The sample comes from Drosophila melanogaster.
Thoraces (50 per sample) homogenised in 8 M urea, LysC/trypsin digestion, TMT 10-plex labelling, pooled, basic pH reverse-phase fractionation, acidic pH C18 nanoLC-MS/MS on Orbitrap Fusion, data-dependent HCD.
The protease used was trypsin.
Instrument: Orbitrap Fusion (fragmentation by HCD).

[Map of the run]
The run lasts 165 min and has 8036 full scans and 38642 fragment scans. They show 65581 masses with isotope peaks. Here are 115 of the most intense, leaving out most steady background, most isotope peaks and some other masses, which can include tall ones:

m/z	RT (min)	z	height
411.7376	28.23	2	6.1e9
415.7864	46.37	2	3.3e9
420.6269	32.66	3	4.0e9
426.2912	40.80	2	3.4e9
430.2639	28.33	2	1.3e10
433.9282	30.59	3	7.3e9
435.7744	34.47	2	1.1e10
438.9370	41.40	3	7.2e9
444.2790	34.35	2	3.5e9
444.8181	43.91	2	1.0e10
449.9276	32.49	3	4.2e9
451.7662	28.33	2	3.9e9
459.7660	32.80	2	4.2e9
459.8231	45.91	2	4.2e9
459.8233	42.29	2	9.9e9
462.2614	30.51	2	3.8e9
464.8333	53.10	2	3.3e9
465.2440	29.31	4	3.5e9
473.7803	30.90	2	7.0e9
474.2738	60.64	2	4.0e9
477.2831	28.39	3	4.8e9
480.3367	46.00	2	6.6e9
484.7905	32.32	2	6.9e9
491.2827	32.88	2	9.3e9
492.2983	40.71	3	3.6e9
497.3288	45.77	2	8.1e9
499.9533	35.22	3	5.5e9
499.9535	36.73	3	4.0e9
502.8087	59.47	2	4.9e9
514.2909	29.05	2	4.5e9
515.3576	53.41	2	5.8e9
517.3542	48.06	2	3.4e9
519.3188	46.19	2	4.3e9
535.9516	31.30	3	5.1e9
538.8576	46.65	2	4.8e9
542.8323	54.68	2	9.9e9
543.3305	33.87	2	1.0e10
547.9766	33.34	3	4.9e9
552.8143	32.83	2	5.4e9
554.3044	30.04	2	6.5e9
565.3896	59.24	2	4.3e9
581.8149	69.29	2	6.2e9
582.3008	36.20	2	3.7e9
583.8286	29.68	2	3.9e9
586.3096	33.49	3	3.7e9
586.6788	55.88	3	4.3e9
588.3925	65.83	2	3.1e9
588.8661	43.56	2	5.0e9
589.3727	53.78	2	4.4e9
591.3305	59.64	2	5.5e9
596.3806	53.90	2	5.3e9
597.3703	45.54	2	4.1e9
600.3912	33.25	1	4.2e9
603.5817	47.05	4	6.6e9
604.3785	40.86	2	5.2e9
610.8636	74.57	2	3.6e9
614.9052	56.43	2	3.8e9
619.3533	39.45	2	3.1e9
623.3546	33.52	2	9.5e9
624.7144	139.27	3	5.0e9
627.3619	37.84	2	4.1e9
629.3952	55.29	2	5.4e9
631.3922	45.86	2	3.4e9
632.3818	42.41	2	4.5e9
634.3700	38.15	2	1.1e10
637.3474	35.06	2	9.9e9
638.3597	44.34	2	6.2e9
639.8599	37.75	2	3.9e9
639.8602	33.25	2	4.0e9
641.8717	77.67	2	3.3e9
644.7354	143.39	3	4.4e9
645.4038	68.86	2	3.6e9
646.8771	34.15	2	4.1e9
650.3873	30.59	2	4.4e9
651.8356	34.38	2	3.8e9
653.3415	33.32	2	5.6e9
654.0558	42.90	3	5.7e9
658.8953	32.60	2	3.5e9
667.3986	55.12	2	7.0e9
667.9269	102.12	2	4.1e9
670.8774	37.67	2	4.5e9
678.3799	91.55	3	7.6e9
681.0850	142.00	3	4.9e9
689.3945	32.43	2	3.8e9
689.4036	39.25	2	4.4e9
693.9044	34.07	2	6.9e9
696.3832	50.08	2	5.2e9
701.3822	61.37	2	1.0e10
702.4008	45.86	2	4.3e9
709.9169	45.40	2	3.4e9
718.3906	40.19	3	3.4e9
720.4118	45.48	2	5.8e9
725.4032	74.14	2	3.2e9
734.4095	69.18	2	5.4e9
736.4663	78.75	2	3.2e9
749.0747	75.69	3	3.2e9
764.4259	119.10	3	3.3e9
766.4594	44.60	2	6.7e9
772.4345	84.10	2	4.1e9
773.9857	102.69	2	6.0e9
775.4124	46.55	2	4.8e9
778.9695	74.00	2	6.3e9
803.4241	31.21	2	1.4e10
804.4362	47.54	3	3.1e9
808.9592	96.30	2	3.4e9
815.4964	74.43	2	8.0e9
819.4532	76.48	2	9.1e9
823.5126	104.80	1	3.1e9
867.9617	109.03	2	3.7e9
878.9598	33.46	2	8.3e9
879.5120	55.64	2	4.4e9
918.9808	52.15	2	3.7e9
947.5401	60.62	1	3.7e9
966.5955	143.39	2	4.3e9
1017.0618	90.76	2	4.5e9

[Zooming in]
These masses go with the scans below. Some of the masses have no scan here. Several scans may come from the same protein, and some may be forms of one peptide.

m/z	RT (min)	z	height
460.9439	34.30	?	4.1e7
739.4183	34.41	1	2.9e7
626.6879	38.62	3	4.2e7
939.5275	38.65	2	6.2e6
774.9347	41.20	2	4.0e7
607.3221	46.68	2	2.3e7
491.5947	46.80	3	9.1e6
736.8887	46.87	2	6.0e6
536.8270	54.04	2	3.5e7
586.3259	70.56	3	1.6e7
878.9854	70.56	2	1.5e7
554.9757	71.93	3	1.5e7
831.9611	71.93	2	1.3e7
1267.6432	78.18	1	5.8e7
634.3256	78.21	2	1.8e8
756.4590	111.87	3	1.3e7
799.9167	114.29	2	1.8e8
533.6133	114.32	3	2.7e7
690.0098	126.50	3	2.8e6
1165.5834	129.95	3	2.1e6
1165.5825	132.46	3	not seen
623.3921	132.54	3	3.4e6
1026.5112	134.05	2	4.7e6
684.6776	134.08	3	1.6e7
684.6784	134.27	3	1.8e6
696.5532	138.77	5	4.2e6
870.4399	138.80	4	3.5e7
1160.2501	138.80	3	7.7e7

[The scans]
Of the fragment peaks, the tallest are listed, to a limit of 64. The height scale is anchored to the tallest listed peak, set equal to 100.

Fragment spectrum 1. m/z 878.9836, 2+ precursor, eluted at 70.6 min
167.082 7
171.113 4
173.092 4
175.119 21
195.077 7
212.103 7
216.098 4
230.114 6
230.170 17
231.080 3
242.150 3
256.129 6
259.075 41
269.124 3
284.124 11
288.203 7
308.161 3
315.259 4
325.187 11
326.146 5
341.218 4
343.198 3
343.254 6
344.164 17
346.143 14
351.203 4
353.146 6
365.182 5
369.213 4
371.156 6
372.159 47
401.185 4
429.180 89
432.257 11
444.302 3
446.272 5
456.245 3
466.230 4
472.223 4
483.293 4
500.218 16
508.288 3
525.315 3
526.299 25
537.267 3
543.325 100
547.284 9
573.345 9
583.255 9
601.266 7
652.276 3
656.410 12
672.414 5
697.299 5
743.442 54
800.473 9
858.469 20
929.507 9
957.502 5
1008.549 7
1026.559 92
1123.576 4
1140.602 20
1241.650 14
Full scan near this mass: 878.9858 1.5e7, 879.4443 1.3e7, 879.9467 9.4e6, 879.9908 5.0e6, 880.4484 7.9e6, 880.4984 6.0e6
Annotation:
mz,ion
175.119,y1
230.170,tag ion
432.257,y4
573.345,b3
800.473,b5
547.284,y5
343.254,b1
672.414,b4
957.502,y9
315.259,a1
444.302,b2
Possible peptides: {"(+229.16)-LTEVQPVVDDVASR": "90%"}
From: Uncharacterized protein, isoform B (CG15028, Q9VXX6)

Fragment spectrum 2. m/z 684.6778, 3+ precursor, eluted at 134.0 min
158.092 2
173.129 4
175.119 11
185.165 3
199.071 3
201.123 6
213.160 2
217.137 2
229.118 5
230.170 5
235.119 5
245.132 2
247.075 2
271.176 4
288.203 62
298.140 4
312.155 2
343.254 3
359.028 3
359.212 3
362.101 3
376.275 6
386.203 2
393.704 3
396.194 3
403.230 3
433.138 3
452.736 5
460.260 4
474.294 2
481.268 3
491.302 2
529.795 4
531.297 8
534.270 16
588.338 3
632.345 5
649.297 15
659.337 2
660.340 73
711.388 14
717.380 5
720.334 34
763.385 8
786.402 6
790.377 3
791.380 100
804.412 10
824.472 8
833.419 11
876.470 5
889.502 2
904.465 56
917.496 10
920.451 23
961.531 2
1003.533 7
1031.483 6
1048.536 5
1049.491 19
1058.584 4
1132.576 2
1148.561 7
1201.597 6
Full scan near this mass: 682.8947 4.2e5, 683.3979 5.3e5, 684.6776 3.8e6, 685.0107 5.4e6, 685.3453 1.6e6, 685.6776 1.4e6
Annotation:
mz,ion
791.380,b5
660.340,b4
288.203,y2
904.465,b6
720.334,y6
920.451,y8
1049.491,y9
534.270,y4
649.297,y5
175.119,y1
833.419,y7
531.297,b3
763.385,a5
1003.533,b7
1148.561,y10
201.123,int(SL)
1201.597,b9-H2O
1031.483,y9-H2O
632.345,a4
876.470,a6
230.170,tag ion
229.118,int(VE)
271.176,y2-NH3
460.260,b2
173.129,int(SL-CO)
359.212,b1
433.138,int(ADMD)
362.101,int(DMD)
185.165,int(LV-CO)
403.230,y3
217.137,int(ML-CO)
213.160,int(LV)
1132.576,b8
247.075,int(DM)
245.132,int(ML)
386.203,y3-NH3
158.092,y1-NH3
Possible peptides: {"(+229.16)-ETAEMLVESLADMDIR": "99%"}
From: Protein phosphatase 1 regulatory subunit 12B (Mbs, M9NEB2)

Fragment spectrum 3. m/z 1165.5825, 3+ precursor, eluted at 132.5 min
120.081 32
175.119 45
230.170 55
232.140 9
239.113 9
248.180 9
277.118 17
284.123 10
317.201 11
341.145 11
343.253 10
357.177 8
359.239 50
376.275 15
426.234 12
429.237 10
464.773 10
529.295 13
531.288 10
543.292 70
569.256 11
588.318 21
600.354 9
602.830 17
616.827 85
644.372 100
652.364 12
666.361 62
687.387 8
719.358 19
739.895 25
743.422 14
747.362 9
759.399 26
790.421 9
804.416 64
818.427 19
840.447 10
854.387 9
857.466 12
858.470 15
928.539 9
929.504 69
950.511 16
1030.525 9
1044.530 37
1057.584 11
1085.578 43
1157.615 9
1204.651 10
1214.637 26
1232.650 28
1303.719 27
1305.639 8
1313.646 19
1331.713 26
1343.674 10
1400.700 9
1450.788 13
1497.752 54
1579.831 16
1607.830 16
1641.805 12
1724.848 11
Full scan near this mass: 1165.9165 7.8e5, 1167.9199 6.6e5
Annotation:
mz,ion
644.372,y6
616.827,b8^2
543.292,b7^2
929.504,y9
804.416,b11^2
666.361,b9^2
230.170,tag ion
1497.752,y15
359.239,y3
175.119,y1
1085.578,b7
1044.530,y10
120.081,imm F
1232.650,b8
1303.719,a9
759.399,y7
1331.713,b9
1214.637,y12
739.895,b10^2
277.118,int(EF)
1579.831,a11
1607.830,b11
858.470,y8
743.422,b4
1641.805,y17
857.466,b5
1724.848,y18-CH4SO
1057.584,a7
341.145,int(PGEG)
569.256,int(PGEGID)
284.123,int(PGE)
840.447,b5-NH3
1343.674,y13
531.288,y5
1204.651,a8
429.237,b5^2
1157.615,y11
1400.700,y14
357.177,int(GEGI)
Possible peptides: {"(+229.16)-REVENVEFVFEVM(+15.99)GSPGEGIDAVDLGDALR": "99%"}
From: Myosin light chain alkali (Mlc1, P06742)

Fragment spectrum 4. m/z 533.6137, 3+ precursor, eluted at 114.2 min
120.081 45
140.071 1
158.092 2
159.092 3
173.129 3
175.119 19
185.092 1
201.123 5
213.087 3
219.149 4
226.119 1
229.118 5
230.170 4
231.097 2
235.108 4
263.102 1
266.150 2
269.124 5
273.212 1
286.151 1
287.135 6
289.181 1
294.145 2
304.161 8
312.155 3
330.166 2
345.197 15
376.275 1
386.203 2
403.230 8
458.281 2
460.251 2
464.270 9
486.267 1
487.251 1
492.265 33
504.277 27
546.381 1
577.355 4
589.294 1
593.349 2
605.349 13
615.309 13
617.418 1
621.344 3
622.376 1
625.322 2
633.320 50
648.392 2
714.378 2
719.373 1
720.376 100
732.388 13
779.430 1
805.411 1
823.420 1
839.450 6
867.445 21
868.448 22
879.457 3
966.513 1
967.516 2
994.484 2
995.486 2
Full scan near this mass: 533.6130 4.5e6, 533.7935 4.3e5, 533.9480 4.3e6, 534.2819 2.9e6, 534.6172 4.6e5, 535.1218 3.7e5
Annotation:
mz,ion
720.376,b4
633.320,y5
120.081,imm F
492.265,b2
504.277,y4
868.448,b5 isotope
867.445,b5
175.119,y1
345.197,b1
615.309,y5-H2O
732.388,y6
605.349,b3
464.270,a2
403.230,y3
304.161,y2
839.450,a5
287.135,y2-NH3
201.123,int(TV)
229.118,int(ID)
230.170,tag ion
235.108,int(DF-CO)
577.355,a3
879.457,y7
312.155,int(VET-H2O)
213.087,int(ET-H2O)
173.129,int(TV-CO)
995.486,y8 isotope
386.203,y3-NH3
158.092,y1-NH3
994.484,y8
330.166,int(VET)
231.097,int(ET)
714.378,y6-H2O
263.102,int(DF)
966.513,b6
286.151,y2-H2O
486.267,y4-H2O
487.251,y4-NH3
Possible peptides: {"(+229.16)-DFIDFVETVER": "99%"}
From: Epoxide hydrolase (Jheh1, C8AXY5)

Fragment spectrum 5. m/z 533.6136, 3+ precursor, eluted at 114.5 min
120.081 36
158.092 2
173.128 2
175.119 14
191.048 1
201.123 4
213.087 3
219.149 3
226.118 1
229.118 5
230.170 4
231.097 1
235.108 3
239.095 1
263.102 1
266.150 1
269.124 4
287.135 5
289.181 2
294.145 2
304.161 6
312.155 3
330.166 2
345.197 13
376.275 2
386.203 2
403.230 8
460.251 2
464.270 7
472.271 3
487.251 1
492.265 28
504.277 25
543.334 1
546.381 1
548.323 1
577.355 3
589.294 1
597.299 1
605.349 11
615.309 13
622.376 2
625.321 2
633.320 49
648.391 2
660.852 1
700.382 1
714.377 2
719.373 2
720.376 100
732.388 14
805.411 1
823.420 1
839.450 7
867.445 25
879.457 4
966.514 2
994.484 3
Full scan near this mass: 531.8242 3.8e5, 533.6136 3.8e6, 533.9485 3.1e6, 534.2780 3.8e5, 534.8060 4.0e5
The same precursor as scan 4 and at about the same time. The peaks in common include that scan's y1, y2, y3, y4, y5, y6, y7 and y8.
Annotation:
mz,ion
720.376,b4
633.320,y5
120.081,imm F
492.265,b2
504.277,y4
867.445,b5
175.119,y1
732.388,y6
345.197,b1
615.309,y5-H2O
605.349,b3
403.230,y3
464.270,a2
839.450,a5
304.161,y2
287.135,y2-NH3
229.118,int(ID)
879.457,y7
201.123,int(TV)
230.170,tag ion
577.355,a3
235.108,int(DF-CO)
213.087,int(ET-H2O)
312.155,int(VET-H2O)
994.484,y8
173.128,int(TV-CO)
386.203,y3-NH3
158.092,y1-NH3
966.514,b6
330.166,int(VET)
714.377,y6-H2O
231.097,int(ET)
263.102,int(DF)
487.251,y4-NH3
Possible peptides: {"(+229.16)-DFIDFVETVER": "99%"}
From: Epoxide hydrolase (Jheh1, C8AXY5)

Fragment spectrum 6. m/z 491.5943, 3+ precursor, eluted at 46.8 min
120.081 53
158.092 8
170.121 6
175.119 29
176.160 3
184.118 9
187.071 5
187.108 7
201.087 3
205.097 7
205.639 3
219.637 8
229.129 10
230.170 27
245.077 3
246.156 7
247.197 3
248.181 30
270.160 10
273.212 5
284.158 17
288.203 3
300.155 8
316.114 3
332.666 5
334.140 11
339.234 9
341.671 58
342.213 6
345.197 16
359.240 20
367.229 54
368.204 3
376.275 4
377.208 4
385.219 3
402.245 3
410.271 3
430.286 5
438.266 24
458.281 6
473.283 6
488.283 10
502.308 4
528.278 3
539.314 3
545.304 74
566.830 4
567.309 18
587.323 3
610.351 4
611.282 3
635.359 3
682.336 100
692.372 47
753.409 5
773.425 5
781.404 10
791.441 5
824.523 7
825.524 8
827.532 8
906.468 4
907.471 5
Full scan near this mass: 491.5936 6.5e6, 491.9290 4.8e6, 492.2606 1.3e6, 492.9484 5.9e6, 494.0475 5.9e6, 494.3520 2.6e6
Annotation:
mz,ion
682.336,b4
545.304,y5
341.671,b4^2
367.229,b1
120.081,imm F
692.372,y6
175.119,y1
230.170,tag ion
438.266,b2
359.240,y3
567.309,b3
284.158,b3^2
334.140,int(FGE)
488.283,y4
229.129,y2-NH3
781.404,b5
339.234,a1
184.118,b1^2
158.092,y1-NH3
300.155,int(GEL)
219.637,b2^2
246.156,y2
205.097,int(FG)
342.213,y3-NH3
187.071,int(GE)
332.666,b4-H2O^2
753.409,a5
791.441,y7
773.425,y7-H2O
907.471,y8 isotope
906.468,y8
539.314,a3
245.077,int(ED)
410.271,a2
316.114,int(AED)
201.087,int(AE)
528.278,y5-NH3
Possible peptides: {"(+229.16)-HAEDVFGELAR": "99%"}
From: Wiskott-Aldrich syndrome protein family member (SCAR, F2FB81)

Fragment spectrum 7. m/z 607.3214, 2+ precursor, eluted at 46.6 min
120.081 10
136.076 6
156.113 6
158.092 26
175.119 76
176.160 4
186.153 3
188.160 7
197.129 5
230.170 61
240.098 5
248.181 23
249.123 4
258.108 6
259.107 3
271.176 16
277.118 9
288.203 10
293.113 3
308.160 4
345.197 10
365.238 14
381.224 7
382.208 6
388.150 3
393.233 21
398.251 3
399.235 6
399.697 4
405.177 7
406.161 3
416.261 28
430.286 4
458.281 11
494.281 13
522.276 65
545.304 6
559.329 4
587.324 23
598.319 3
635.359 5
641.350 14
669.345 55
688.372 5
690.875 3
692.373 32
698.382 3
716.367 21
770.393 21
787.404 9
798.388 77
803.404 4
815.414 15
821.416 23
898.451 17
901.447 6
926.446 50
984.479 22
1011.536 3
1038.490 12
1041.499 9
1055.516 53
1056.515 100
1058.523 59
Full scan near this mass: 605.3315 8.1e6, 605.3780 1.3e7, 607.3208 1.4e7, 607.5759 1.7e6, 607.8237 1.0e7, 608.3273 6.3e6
Annotation:
mz,ion
798.388,b4
175.119,y1
522.276,b2
230.170,tag ion
669.345,b3
926.446,b5
692.373,y5
416.261,y3
158.092,y1-NH3
821.416,y6
770.393,a4
393.233,b1
898.451,a5
271.176,y2-NH3
365.238,a1
641.350,a3
494.281,a2
120.081,imm F
288.203,y2
277.118,int(EF)
405.177,int(FEQ)
399.235,y3-NH3
545.304,y4
136.076,imm Y
258.108,int(EQ)
240.098,int(EQ-H2O)
249.123,int(EF-CO)
803.404,y6-H2O
598.319,prec-H2O^2
259.107,int(EF-H2O)
388.150,int(EFE-H2O)
406.161,int(EFE)
398.251,y3-H2O
Possible peptides: {"(+229.16)-YEFEQLR": "90%"}
From: NAD kinase 2, mitochondrial (Nadk2, A0A0B4KEG0)

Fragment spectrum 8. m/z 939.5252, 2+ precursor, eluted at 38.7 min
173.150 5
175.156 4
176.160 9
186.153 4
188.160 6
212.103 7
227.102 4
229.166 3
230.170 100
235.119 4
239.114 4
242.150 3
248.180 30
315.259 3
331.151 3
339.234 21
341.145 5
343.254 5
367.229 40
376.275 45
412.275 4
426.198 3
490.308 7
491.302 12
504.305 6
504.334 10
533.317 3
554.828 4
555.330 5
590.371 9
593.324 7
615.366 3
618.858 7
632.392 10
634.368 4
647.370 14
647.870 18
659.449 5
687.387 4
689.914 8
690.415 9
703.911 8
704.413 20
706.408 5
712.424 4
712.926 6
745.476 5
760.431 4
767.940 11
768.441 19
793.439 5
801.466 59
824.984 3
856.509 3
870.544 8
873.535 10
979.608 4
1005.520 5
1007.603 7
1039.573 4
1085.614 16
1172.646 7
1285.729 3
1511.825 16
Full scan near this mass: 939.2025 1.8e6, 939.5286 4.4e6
Annotation:
mz,ion
230.170,tag ion
376.275,y1
367.229,b1
339.234,a1
1511.825,y11
1085.614,y7
632.392,y3
873.535,y5
504.334,y2
593.324,b3
1172.646,y8
706.408,b4
745.476,y4
793.439,b5
341.145,int(PDQ)
1005.520,b7
634.368,y9-H2O^2
615.366,y3-NH3
1285.729,y9
856.509,y5-NH3
Possible peptides: {"(+229.16)-HPELSPDQLQQK(+229.16)": "99%"}
From: NAD kinase 2, mitochondrial (Nadk2, A0A0B4KEG0)

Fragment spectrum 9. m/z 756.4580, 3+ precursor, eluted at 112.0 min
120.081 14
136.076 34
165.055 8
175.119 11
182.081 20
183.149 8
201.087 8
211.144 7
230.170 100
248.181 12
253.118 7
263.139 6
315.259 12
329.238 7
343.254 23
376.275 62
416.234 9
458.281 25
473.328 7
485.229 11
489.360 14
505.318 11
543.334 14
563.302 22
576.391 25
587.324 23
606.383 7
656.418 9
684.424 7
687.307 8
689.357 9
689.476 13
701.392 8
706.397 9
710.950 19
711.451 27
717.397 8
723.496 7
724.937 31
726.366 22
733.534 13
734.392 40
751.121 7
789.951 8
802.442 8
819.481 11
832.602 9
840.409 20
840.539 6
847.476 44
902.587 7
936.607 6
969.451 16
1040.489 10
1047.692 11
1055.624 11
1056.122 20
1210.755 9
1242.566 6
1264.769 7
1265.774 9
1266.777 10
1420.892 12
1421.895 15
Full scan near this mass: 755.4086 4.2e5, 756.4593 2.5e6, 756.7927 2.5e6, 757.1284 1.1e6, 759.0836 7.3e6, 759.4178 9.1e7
Annotation:
mz,ion
230.170,tag ion
376.275,y1
847.476,b5
734.392,b4
136.076,imm Y
711.451,y8^2 isotope
458.281,b2
587.324,b3
343.254,b1
710.950,y8^2
1421.895,y8 isotope
120.081,imm F
733.534,y2
1420.892,y8
315.259,a1
1047.692,y5
819.481,a5
1210.755,y6
832.602,y3
706.397,a4
Possible peptides: {"(+229.16)-LDEFLPIYSQVK(+229.16)K(+229.16)": "99%"}
From: Myosin light chain alkali (Mlc1, P06742)

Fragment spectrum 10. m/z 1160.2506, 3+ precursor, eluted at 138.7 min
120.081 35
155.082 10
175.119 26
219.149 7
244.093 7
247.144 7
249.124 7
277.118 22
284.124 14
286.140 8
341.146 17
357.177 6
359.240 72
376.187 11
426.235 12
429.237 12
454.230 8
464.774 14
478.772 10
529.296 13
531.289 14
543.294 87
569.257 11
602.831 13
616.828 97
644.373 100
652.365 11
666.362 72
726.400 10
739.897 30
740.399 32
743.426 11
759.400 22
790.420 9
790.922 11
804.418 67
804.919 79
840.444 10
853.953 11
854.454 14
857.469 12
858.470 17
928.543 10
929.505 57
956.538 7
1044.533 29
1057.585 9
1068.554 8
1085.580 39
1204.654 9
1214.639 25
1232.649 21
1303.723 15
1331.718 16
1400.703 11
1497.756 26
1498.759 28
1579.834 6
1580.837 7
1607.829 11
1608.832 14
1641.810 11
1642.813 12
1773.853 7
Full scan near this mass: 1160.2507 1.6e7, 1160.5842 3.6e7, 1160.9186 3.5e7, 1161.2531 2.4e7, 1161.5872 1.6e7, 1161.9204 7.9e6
Relative to scan 3, this peptide measures about 16.00 Da lighter. Recurring here: that scan's y7, y8, y9, y10, y12, y14, y15 and y17.
Annotation:
mz,ion
644.373,y6
616.828,b8^2
543.294,b7^2
804.919,b11^2 isotope
666.362,b9^2
359.240,y3
804.418,b11^2
929.505,y9
1085.580,b7
120.081,imm F
740.399,b10^2 isotope
739.897,b10^2
1044.533,y10
1498.759,y15 isotope
1497.756,y15
175.119,y1
1214.639,y12
759.400,y7
277.118,int(EF)
1232.649,b8
858.470,y8
341.146,int(PGEG)
1331.718,b9
1303.723,a9
284.124,int(PGE)
531.289,y5
1608.832,b11 isotope
854.454,b12^2 isotope
429.237,b5^2
1642.813,y17 isotope
857.469,b5
853.953,b12^2
743.426,b4
1641.810,y17
376.187,int(VEF)
1607.829,b11
569.257,int(PGEGID)
1400.703,y14
928.543,a6
726.400,b4-NH3
840.444,b5-NH3
478.772,b6^2
155.082,int(PG)
1204.654,a8
1057.585,a7
286.140,int(GID)
454.230,int(PGEGI)
247.144,int(FV)
1580.837,a11 isotope
219.149,int(FV-CO)
244.093,int(EN)
249.124,int(EF-CO)
956.538,b6
357.177,int(GEGI)
1579.834,a11
Possible peptides: {"(+229.16)-REVENVEFVFEVMGSPGEGIDAVDLGDALR": "99%"}
From: Myosin light chain alkali (Mlc1, P06742)

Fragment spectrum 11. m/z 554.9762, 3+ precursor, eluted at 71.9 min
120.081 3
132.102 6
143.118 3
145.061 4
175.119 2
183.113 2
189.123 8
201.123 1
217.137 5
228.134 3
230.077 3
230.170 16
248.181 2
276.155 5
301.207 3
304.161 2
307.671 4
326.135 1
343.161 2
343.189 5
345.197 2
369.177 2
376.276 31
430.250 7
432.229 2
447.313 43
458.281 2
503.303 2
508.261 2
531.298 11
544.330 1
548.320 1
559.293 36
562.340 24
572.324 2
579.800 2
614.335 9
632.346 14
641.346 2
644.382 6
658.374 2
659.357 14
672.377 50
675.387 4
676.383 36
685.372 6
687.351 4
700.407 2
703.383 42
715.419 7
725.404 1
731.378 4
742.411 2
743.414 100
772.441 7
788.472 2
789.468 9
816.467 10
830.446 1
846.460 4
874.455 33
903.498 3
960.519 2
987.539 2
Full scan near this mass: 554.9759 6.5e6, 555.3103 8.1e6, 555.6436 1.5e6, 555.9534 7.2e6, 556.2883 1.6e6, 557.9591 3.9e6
Annotation:
mz,ion
743.414,b5
672.377,b4
447.313,y2
559.293,b3
676.383,y4
874.455,b6
376.276,y1
562.340,y3
230.170,tag ion
659.357,y4-NH3
531.298,a3
789.468,y5
715.419,a5
430.250,b2
772.441,y5-NH3
644.382,a4
846.460,a6
230.077,int(ND)
301.207,b1
228.134,int(LN)
343.161,int(LND)
658.374,y4-H2O
987.539,b7
725.404,b5-H2O
544.330,y3-H2O
Possible peptides: {"(+229.16)-AEELAMLNDAK(+229.16)": "99%"}
From: Protein phosphatase 1 regulatory subunit 12B (Mbs, M9NEB2)

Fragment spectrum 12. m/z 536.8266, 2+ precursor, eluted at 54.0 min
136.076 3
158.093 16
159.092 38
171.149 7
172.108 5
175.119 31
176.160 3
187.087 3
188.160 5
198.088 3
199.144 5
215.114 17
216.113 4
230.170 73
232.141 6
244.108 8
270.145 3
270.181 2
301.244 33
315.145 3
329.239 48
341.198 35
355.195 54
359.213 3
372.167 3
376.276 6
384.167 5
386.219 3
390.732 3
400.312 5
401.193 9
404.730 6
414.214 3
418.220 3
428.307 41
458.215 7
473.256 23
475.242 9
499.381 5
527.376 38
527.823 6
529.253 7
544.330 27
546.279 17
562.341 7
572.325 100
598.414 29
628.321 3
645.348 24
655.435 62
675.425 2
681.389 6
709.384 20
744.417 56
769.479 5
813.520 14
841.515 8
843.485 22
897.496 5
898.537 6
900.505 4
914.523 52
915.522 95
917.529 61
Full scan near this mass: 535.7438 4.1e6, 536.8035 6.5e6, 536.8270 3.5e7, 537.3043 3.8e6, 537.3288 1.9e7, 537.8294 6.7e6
Annotation:
mz,ion
230.170,tag ion
655.435,b5
744.417,y7
329.239,b1
428.307,b2
527.376,b3
159.092,imm W
301.244,a1
175.119,y1
598.414,b4
645.348,y6
215.114,y2-NH3
546.279,y5
158.093,y1-NH3
813.520,a6
475.242,y4
401.193,y3-NH3
841.515,b6
244.108,int(GW)
171.149,int(VV-CO)
458.215,y4-NH3
529.253,y5-NH3
232.141,y2
898.537,b7
527.823,prec-H2O^2
400.312,a2
199.144,int(VV)
499.381,a3
216.113,int(GW-CO)
418.220,y3
315.145,int(AGW)
414.214,int(VAGW)
372.167,int(AGWG)
628.321,y6-NH3
270.181,int(VVA)
Possible peptides: {"(+229.16)-VVVAGWGR": "99%"}
From: Melanization protease 1 (MP1, A0A126GUP6)

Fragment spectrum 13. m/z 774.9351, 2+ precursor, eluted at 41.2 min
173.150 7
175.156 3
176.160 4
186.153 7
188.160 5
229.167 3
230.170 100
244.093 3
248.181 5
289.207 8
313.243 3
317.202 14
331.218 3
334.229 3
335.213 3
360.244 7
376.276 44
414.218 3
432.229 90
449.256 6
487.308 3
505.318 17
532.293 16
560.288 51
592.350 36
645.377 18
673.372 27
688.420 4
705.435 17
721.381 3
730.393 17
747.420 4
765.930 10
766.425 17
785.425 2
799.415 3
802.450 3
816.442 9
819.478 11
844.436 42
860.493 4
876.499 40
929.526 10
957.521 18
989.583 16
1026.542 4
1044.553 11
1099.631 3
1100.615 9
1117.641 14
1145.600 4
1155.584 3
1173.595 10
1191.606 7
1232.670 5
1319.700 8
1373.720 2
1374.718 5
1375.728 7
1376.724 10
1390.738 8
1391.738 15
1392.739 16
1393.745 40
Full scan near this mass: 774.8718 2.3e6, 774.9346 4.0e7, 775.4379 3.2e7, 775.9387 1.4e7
Annotation:
mz,ion
230.170,tag ion
432.229,b2
560.288,b3
376.276,y1
844.436,b6
876.499,y6
592.350,y3
673.372,b4
957.521,b7
645.377,a4
705.435,y4
505.318,y2
730.393,b5
766.425,prec-NH3^2
532.293,a3
989.583,y7
1117.641,y8
317.202,b1
819.478,y5
1044.553,b8
1173.595,b9
929.526,a7
765.930,prec-H2O^2
816.442,a6
1100.615,y8-NH3
289.207,a1
1232.670,y9
1026.542,b8-H2O
1145.600,a9
802.450,y5-NH3
414.218,b2-H2O
1155.584,b9-H2O
1099.631,y8-H2O
244.093,int(DQ)
487.308,y2-H2O
Possible peptides: {"(+229.16)-SDQLGNLSEK(+229.16)": "99%"}
From: Large ribosomal subunit protein mL50 (mRpL50, Q9V3E3)

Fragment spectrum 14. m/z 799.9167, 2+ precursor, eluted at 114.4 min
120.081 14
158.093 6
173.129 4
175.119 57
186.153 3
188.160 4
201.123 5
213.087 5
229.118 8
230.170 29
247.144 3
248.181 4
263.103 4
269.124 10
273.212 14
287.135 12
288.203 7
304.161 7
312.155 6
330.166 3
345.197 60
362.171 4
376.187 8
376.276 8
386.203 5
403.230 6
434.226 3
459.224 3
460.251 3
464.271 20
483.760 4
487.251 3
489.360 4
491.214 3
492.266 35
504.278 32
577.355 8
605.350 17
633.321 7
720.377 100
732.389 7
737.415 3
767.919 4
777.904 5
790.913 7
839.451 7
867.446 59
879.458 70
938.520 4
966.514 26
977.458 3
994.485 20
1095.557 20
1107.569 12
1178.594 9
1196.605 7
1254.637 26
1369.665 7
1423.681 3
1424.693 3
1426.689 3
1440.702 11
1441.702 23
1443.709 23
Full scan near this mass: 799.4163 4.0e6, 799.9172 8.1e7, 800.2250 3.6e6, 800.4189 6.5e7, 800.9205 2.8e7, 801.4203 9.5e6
Same neutral mass as scan 5, in a different charge state and at about the same time. The peaks in common include scan 5's y1, y2, y3, y4, y5, y6, y7 and y8.
Annotation:
mz,ion
720.377,b4
879.458,y7
345.197,b1
867.446,b5
175.119,y1
492.266,b2
504.278,y4
230.170,tag ion
966.514,b6
1254.637,y10
464.271,a2
994.485,y8
1095.557,b7
605.350,b3
120.081,imm F
287.135,y2-NH3
1107.569,y9
1178.594,b8-H2O
376.187,int(FID)
577.355,a3
229.118,int(ID)
1196.605,b8
732.389,y6
790.913,prec-H2O^2
304.161,y2
839.451,a5
633.321,y5
312.155,int(VET-H2O)
158.093,y1-NH3
403.230,y3
201.123,int(TV)
386.203,y3-NH3
263.103,int(DF)
938.520,a6
173.129,int(TV-CO)
362.171,int(DFV)
330.166,int(VET)
487.251,y4-NH3
247.144,int(FV)
491.214,int(DFVE)
977.458,y8-NH3
Possible peptides: {"(+229.16)-DFIDFVETVER": "99%"}
From: Epoxide hydrolase (Jheh1, C8AXY5)

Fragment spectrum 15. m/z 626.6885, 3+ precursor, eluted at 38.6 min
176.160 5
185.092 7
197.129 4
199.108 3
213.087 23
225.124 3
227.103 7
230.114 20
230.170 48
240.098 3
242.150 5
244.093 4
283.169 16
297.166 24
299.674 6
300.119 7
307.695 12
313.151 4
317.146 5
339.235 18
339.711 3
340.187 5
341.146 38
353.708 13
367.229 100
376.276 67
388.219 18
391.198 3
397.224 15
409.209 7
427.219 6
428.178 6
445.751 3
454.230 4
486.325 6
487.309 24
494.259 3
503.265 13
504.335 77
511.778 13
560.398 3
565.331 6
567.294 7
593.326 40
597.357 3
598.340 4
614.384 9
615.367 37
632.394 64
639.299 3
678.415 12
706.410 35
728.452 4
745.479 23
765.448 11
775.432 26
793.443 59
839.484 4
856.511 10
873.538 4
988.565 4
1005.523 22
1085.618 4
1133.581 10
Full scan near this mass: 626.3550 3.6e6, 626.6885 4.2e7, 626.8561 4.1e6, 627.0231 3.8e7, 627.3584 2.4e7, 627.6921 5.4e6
The same neutral mass as scan 8, at another charge and at about the same time. Recurring here: that scan's b5, b7, y1, y2, y3, y4, y5 and y7.
Annotation:
mz,ion
367.229,b1
504.335,y2
376.276,y1
632.394,y3
793.443,b5
230.170,tag ion
593.326,b3
341.146,int(PDQ)
615.367,y3-NH3
706.410,b4
775.432,b5-H2O
487.309,y2-NH3
297.166,b3^2
745.479,y4
213.087,int(PD)
1005.523,b7
339.235,a1
388.219,b5-H2O^2
397.224,b5^2
353.708,b4^2
503.265,b7^2
678.415,a4
765.448,a5
856.511,y5-NH3
1133.581,b8
614.384,y3-H2O
185.092,int(SP)
567.294,b8^2
300.119,int(SPD)
227.103,int(PE)
486.325,y2-H2O
565.331,a3
428.178,int(SPDQ)
427.219,int(PELS)
242.150,int(QL)
340.187,int(PEL)
454.230,int(PDQL)
728.452,y4-NH3
873.538,y5
988.565,y6
244.093,int(DQ)
1085.618,y7
494.259,b7-H2O^2
199.108,int(PE-CO)
445.751,b6^2
639.299,int(PELSPD)
Possible peptides: {"(+229.16)-HPELSPDQLQQK(+229.16)": "99%"}
From: NAD kinase 2, mitochondrial (Nadk2, A0A0B4KEG0)

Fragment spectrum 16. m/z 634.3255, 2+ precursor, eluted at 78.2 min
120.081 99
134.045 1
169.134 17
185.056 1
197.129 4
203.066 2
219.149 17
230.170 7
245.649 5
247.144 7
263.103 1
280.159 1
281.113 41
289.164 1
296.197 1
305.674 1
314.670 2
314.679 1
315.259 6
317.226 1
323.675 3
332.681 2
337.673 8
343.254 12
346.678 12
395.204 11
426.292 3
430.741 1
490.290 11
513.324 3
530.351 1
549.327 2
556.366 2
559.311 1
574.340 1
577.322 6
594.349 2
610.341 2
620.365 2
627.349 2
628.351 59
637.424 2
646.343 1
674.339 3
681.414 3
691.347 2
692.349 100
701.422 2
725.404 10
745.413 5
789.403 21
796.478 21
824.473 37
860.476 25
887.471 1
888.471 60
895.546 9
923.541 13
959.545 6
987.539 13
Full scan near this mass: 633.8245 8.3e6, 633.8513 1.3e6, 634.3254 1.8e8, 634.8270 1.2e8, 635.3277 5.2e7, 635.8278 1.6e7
Annotation:
mz,ion
692.349,b4
120.081,imm F
888.471,b6
628.351,b4-CH4SO
281.113,y2
824.473,b6-CH4SO
860.476,a6
789.403,b5
169.134,int(PV-CO)
219.149,int(VF-CO)
987.539,b7
923.541,b7-CH4SO
343.254,b1
490.290,b2
725.404,b5-CH4SO
230.170,tag ion
247.144,int(VF)
959.545,a7
315.259,a1
577.322,b3
197.129,int(PV)
426.292,b2-CH4SO
674.339,b4-H2O
513.324,b3-CH4SO
203.066,int(SD)
549.327,a3
134.045,y1
263.103,y2-H2O
559.311,b3-H2O
296.197,int(PVV)
185.056,int(SD-H2O)
Possible peptides: {"(+229.16)-LM(+15.99)SDPVVFD": "99%"}
From: Myosin light chain alkali (Mlc1, P06742)

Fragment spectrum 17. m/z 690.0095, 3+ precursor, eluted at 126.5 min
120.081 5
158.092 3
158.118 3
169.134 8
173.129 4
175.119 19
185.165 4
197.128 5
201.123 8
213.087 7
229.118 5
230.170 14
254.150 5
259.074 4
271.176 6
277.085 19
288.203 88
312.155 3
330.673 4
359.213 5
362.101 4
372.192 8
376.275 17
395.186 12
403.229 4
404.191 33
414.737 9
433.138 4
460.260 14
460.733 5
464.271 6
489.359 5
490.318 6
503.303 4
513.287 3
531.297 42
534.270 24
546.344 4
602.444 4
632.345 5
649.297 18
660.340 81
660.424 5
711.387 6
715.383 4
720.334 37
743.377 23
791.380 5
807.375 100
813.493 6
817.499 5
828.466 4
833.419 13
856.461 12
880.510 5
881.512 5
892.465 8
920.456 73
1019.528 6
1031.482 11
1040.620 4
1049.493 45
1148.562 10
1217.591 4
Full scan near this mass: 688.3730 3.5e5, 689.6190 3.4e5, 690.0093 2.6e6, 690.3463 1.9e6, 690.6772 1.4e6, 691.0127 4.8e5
Relative to scan 2, this peptide measures about 16.00 Da heavier. Shared peaks include that scan's y1, y2, y3, y4, y5, y6, y7 and y9. Moved by the same mass: scan 2's b5 to 807.375, b6 to 920.456, b7 to 1019.528, b8 to 1148.562.
Annotation:
mz,ion
807.375,b5
288.203,y2
660.340,b4
920.456,b6
1049.493,y9
531.297,b3
720.334,y6
534.270,y4
743.377,b5-CH4SO
175.119,y1
277.085,int(EM(+15.99))
649.297,y5
230.170,tag ion
460.260,b2
833.419,y7
856.461,b6-CH4SO
1031.482,y9-H2O
1148.562,b8
892.465,a6
201.123,int(SL)
1019.528,b7
271.176,y2-NH3
229.118,int(VE)
460.733,y8^2
632.345,a4
359.213,b1
433.138,int(ADMD)
173.129,int(SL-CO)
403.229,y3
259.074,int(EM(+15.99)-H2O)
1217.591,b9-H2O
503.303,a3
362.101,int(DMD)
158.092,y1-NH3
513.287,b3-H2O
Possible peptides: {"(+229.16)-ETAEM(+15.99)LVESLADMDIR": "99%"}
From: Protein phosphatase 1 regulatory subunit 12B (Mbs, M9NEB2)

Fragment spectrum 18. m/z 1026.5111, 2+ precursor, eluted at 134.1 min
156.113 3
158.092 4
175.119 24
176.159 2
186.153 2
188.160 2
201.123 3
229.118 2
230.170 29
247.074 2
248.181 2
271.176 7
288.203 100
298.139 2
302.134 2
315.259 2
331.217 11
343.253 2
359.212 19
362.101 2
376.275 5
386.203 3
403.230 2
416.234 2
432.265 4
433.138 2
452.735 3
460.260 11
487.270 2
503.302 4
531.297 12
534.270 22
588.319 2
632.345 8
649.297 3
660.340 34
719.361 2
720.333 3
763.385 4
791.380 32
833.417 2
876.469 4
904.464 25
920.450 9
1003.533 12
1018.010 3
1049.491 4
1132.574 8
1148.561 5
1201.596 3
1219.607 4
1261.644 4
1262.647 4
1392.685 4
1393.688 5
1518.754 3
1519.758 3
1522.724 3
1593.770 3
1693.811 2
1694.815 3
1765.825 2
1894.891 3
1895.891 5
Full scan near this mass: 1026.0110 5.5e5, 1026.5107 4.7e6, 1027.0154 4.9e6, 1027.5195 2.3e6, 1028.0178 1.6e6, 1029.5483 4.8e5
The same neutral mass as scan 2, at another charge and at about the same time. Recurring here: scan 2's y3, y4, y5, y6, y7, y8, y9 and y10.
Annotation:
mz,ion
288.203,y2
660.340,b4
791.380,b5
230.170,tag ion
904.464,b6
175.119,y1
534.270,y4
359.212,b1
531.297,b3
1003.533,b7
460.260,b2
331.217,a1
920.450,y8
632.345,a4
1132.574,b8
271.176,y2-NH3
1148.561,y10
1393.688,y12 isotope
432.265,a2
1219.607,b9
1262.647,y11 isotope
1261.644,y11
763.385,a5
1049.491,y9
1392.685,y12
158.092,y1-NH3
503.302,a3
876.469,a6
1694.815,y15 isotope
201.123,int(SL)
1201.596,b9-H2O
720.333,y6
386.203,y3-NH3
1519.758,b12 isotope
649.297,y5
1518.754,b12
433.138,int(ADMD)
229.118,int(VE)
247.074,int(DM)
833.417,y7
403.230,y3
362.101,int(DMD)
302.134,int(TAE)
1693.811,y15
Possible peptides: {"(+229.16)-ETAEMLVESLADMDIR": "99%"}
From: Protein phosphatase 1 regulatory subunit 12B (Mbs, M9NEB2)

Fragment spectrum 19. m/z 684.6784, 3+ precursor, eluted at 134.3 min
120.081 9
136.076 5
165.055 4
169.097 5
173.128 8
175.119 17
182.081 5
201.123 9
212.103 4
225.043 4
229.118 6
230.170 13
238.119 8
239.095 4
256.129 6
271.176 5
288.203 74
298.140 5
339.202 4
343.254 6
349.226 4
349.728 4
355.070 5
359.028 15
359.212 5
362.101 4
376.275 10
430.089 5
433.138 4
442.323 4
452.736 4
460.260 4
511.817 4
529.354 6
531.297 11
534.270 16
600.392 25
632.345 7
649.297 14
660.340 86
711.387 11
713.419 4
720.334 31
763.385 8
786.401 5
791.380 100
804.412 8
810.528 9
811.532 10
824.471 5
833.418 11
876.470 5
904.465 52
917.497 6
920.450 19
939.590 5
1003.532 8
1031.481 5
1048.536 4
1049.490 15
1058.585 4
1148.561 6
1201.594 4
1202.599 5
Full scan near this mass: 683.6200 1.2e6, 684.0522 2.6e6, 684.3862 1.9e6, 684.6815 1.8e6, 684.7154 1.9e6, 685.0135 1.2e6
The same precursor as scan 2 and at about the same time. The peaks in common include scan 2's y2, y4, y5, y6, y7, y8, y9 and y10.
Annotation:
mz,ion
791.380,b5
660.340,b4
288.203,y2
904.465,b6
720.334,y6
920.450,y8
175.119,y1
534.270,y4
1049.490,y9
649.297,y5
230.170,tag ion
833.418,y7
531.297,b3
201.123,int(SL)
763.385,a5
1003.532,b7
173.128,int(SL-CO)
632.345,a4
1148.561,y10
229.118,int(VE)
876.470,a6
271.176,y2-NH3
359.212,b1
1031.481,y9-H2O
1202.599,b9-H2O isotope
433.138,int(ADMD)
460.260,b2
1201.594,b9-H2O
362.101,int(DMD)
Possible peptides: {"(+229.16)-ETAEMLVESLADMDIR": "99%"}
From: Protein phosphatase 1 regulatory subunit 12B (Mbs, M9NEB2)

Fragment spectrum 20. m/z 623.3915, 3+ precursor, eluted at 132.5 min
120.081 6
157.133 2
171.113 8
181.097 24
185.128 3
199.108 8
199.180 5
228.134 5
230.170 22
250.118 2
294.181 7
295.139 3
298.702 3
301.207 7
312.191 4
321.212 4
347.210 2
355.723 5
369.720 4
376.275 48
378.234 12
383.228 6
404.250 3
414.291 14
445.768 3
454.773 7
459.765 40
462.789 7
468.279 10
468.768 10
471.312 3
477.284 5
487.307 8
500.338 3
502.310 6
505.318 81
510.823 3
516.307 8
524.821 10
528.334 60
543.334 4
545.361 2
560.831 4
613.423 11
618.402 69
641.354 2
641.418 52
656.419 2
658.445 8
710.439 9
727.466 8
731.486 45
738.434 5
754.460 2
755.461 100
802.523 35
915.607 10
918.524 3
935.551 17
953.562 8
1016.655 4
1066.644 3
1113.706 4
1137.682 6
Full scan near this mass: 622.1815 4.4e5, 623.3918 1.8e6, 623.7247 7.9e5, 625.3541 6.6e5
Annotation:
mz,ion
755.461,b5
505.318,y2
618.402,y3
528.334,b3
641.418,b4
376.275,y1
731.486,y4
802.523,y5
181.097,int(PT-H2O)
230.170,tag ion
935.551,b7-H2O
414.291,b2
613.423,a4
915.607,y6
953.562,b7
199.108,int(PT)
171.113,int(PT-CO)
487.307,y2-H2O
727.466,a5
301.207,b1
294.181,int(PTL-H2O)
383.228,int(PTLA)
1137.682,b9
738.434,b5-NH3
228.134,int(LN)
312.191,int(PTL)
1113.706,y8
1016.655,y7
500.338,a3
185.128,int(LA)
1066.644,b8
157.133,int(LA-CO)
Possible peptides: {"(+229.16)-ALNLNPTLALIEK(+229.16)": "99%"}
From: Myosin light chain alkali (Mlc1, P06742)

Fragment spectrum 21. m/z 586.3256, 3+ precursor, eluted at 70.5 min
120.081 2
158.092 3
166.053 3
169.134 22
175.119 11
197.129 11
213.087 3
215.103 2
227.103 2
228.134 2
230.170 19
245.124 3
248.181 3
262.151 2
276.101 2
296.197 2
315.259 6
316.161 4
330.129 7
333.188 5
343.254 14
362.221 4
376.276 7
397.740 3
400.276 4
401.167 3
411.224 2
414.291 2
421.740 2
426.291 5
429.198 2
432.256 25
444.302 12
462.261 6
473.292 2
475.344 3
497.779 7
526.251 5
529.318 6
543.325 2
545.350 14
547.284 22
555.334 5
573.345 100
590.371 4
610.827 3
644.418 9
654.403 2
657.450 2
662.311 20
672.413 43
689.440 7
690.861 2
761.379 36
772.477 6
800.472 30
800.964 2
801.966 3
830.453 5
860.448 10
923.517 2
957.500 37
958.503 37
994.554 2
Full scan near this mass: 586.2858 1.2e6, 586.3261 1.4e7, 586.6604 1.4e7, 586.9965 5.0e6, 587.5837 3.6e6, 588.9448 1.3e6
The same neutral mass as scan 1, at another charge and at about the same time. Shared peaks include scan 1's b2, b3, b4, b5, y1, y4, y5 and y9.
Annotation:
mz,ion
573.345,b3
672.413,b4
958.503,y9 isotope
957.500,y9
761.379,y7
800.472,b5
432.256,y4
547.284,y5
169.134,int(PV-CO)
662.311,y6
230.170,tag ion
545.350,a3
343.254,b1
444.302,b2
175.119,y1
197.129,int(PV)
860.448,y8
644.418,a4
330.129,int(VDD)
315.259,a1
772.477,a5
333.188,y3
555.334,b3-H2O
526.251,int(PVVDD)
426.291,b2-H2O
316.161,y3-NH3
245.124,y2-NH3
158.092,y1-NH3
401.167,int(DDVA)
228.134,int(VQ)
262.151,y2
429.198,int(VVDD)
411.224,int(PVVD)
654.403,b4-H2O
215.103,int(VD)
296.197,int(PVV)
Possible peptides: {"(+229.16)-LTEVQPVVDDVASR": "99%"}
From: Uncharacterized protein, isoform B (CG15028, Q9VXX6)

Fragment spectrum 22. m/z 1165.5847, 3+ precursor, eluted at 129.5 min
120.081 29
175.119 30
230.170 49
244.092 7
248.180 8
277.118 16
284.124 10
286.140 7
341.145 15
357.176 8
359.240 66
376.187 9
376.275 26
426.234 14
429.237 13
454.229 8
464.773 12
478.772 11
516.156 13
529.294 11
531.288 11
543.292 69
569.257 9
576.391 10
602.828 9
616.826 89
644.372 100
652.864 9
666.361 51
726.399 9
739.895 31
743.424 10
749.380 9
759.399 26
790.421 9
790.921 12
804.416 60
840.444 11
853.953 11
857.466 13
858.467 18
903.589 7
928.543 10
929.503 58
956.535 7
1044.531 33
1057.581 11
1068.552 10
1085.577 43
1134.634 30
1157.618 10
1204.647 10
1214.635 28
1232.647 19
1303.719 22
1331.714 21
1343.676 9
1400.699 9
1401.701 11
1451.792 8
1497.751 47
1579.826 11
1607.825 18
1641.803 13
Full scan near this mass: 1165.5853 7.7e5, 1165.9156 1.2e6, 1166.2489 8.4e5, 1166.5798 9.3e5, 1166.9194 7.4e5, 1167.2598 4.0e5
Same precursor as scan 3, but 3 min earlier. Shared peaks include that scan's y9, y10, y11, y12, y13, y14, y15 and y17.
Annotation:
mz,ion
644.372,y6
616.826,b8^2
543.292,b7^2
359.240,y3
804.416,b11^2
929.503,y9
666.361,b9^2
230.170,tag ion
1497.751,y15
1085.577,b7
1044.531,y10
739.895,b10^2
175.119,y1
120.081,imm F
1214.635,y12
759.399,y7
1303.719,a9
1331.714,b9
1232.647,b8
858.467,y8
1607.825,b11
277.118,int(EF)
341.145,int(PGEG)
429.237,b5^2
1641.803,y17
857.466,b5
1579.826,a11
1057.581,a7
840.444,b5-NH3
531.288,y5
1401.701,y14 isotope
853.953,b12^2
478.772,b6^2
1068.552,b7-NH3
1204.647,a8
743.424,b4
928.543,a6
1157.618,y11
284.124,int(PGE)
569.257,int(PGEGID)
376.187,int(VEF)
1400.699,y14
1343.676,y13
726.399,b4-NH3
749.380,y15^2
454.229,int(PGEGI)
357.176,int(GEGI)
956.535,b6
244.092,int(EN)
286.140,int(GID)
Possible peptides: {"(+229.16)-REVENVEFVFEVM(+15.99)GSPGEGIDAVDLGDALR": "99%"}
From: Myosin light chain alkali (Mlc1, P06742)

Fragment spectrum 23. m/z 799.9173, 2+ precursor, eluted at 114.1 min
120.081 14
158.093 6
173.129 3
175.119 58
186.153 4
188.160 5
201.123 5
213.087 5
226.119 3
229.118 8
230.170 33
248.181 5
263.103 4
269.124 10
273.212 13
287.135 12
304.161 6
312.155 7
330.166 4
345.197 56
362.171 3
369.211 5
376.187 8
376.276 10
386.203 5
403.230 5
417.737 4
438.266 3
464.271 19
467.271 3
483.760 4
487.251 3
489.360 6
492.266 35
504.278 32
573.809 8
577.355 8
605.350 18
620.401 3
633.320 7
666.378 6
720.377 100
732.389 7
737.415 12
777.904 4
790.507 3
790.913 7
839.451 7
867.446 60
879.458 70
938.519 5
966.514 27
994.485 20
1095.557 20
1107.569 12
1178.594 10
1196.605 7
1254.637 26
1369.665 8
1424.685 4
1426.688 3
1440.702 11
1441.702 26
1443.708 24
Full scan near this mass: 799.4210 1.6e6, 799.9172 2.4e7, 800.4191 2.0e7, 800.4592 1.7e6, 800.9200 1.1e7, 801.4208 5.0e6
Same neutral mass as scan 4, at another charge and at about the same time. Recurring here: that scan's y1, y2, y3, y4, y5, y6, y7 and y8.
Annotation:
mz,ion
720.377,b4
879.458,y7
867.446,b5
175.119,y1
345.197,b1
492.266,b2
230.170,tag ion
504.278,y4
966.514,b6
1254.637,y10
994.485,y8
1095.557,b7
464.271,a2
605.350,b3
120.081,imm F
287.135,y2-NH3
1107.569,y9
1178.594,b8-H2O
577.355,a3
376.187,int(FID)
229.118,int(ID)
732.389,y6
1196.605,b8
790.913,prec-H2O^2
839.451,a5
633.320,y5
312.155,int(VET-H2O)
304.161,y2
158.093,y1-NH3
403.230,y3
201.123,int(TV)
386.203,y3-NH3
938.519,a6
263.103,int(DF)
330.166,int(VET)
173.129,int(TV-CO)
362.171,int(DFV)
487.251,y4-NH3
Possible peptides: {"(+229.16)-DFIDFVETVER": "99%"}
From: Epoxide hydrolase (Jheh1, C8AXY5)
Probable co-eluting peptide: (+229.16)-AHVEAPVSGSM(+15.99)ILAGIMLK(+229.16), 3+, precursor 800.13. Ions: y1 376.276, b2 438.266, y2 489.360, y3 620.401, b4 666.378, b5 737.415, y5 790.507

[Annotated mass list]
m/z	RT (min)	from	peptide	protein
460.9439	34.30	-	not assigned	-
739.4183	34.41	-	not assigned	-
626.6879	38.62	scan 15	(+229.16)-HPELSPDQLQQK(+229.16)	Nadk2
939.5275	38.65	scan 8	(+229.16)-HPELSPDQLQQK(+229.16)	Nadk2
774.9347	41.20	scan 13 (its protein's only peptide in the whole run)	(+229.16)-SDQLGNLSEK(+229.16)	mRpL50 (rests on one peptide)
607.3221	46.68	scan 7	(+229.16)-YEFEQLR	Nadk2
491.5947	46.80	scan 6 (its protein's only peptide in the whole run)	(+229.16)-HAEDVFGELAR	SCAR (rests on one peptide)
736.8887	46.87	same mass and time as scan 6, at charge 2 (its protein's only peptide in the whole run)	(+229.16)-HAEDVFGELAR	SCAR (rests on one peptide)
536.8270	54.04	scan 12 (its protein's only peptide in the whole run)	(+229.16)-VVVAGWGR	MP1 (rests on one peptide)
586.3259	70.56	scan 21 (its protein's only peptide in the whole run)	(+229.16)-LTEVQPVVDDVASR	Uncharacterized protein, isoform B (Q9VXX6) (rests on one peptide)
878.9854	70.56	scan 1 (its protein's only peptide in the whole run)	(+229.16)-LTEVQPVVDDVASR	Uncharacterized protein, isoform B (Q9VXX6) (rests on one peptide)
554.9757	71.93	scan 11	(+229.16)-AEELAMLNDAK(+229.16)	Mbs
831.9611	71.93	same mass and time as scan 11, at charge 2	(+229.16)-AEELAMLNDAK(+229.16)	Mbs
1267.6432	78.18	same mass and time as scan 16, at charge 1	(+229.16)-LM(+15.99)SDPVVFD	Mlc1
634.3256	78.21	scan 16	(+229.16)-LM(+15.99)SDPVVFD	Mlc1
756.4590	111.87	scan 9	(+229.16)-LDEFLPIYSQVK(+229.16)K(+229.16)	Mlc1
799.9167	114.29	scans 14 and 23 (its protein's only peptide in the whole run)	(+229.16)-DFIDFVETVER	Jheh1 (rests on one peptide)
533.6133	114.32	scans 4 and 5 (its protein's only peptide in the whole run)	(+229.16)-DFIDFVETVER	Jheh1 (rests on one peptide)
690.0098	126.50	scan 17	(+229.16)-ETAEM(+15.99)LVESLADMDIR	Mbs
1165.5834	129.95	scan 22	(+229.16)-REVENVEFVFEVM(+15.99)GSPGEGIDAVDLGDALR	Mlc1
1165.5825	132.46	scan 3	(+229.16)-REVENVEFVFEVM(+15.99)GSPGEGIDAVDLGDALR	Mlc1
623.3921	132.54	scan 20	(+229.16)-ALNLNPTLALIEK(+229.16)	Mlc1
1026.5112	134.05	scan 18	(+229.16)-ETAEMLVESLADMDIR	Mbs
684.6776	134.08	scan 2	(+229.16)-ETAEMLVESLADMDIR	Mbs
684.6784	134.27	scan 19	(+229.16)-ETAEMLVESLADMDIR	Mbs
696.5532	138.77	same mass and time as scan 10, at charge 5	(+229.16)-REVENVEFVFEVMGSPGEGIDAVDLGDALR	Mlc1
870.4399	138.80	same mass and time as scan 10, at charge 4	(+229.16)-REVENVEFVFEVMGSPGEGIDAVDLGDALR	Mlc1
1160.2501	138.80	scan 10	(+229.16)-REVENVEFVFEVMGSPGEGIDAVDLGDALR	Mlc1

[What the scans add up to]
- Scans 2, 11, 17, 18 and 19: 2 peptides of Protein phosphatase 1 regulatory subunit 12B (Mbs, M9NEB2). These scans cover residues 181-191 and 256-271 of its 1273 residues.
- Scans 3, 9, 10, 16, 20 and 22: 4 peptides of Myosin light chain alkali (Mlc1, P06742). These scans cover residues 7-49, 63-75 and 147-155 of its 155 residues.
- Scans 7, 8 and 15: 2 peptides of NAD kinase 2, mitochondrial (Nadk2, A0A0B4KEG0). These scans cover residues 37-55 of its 413 residues.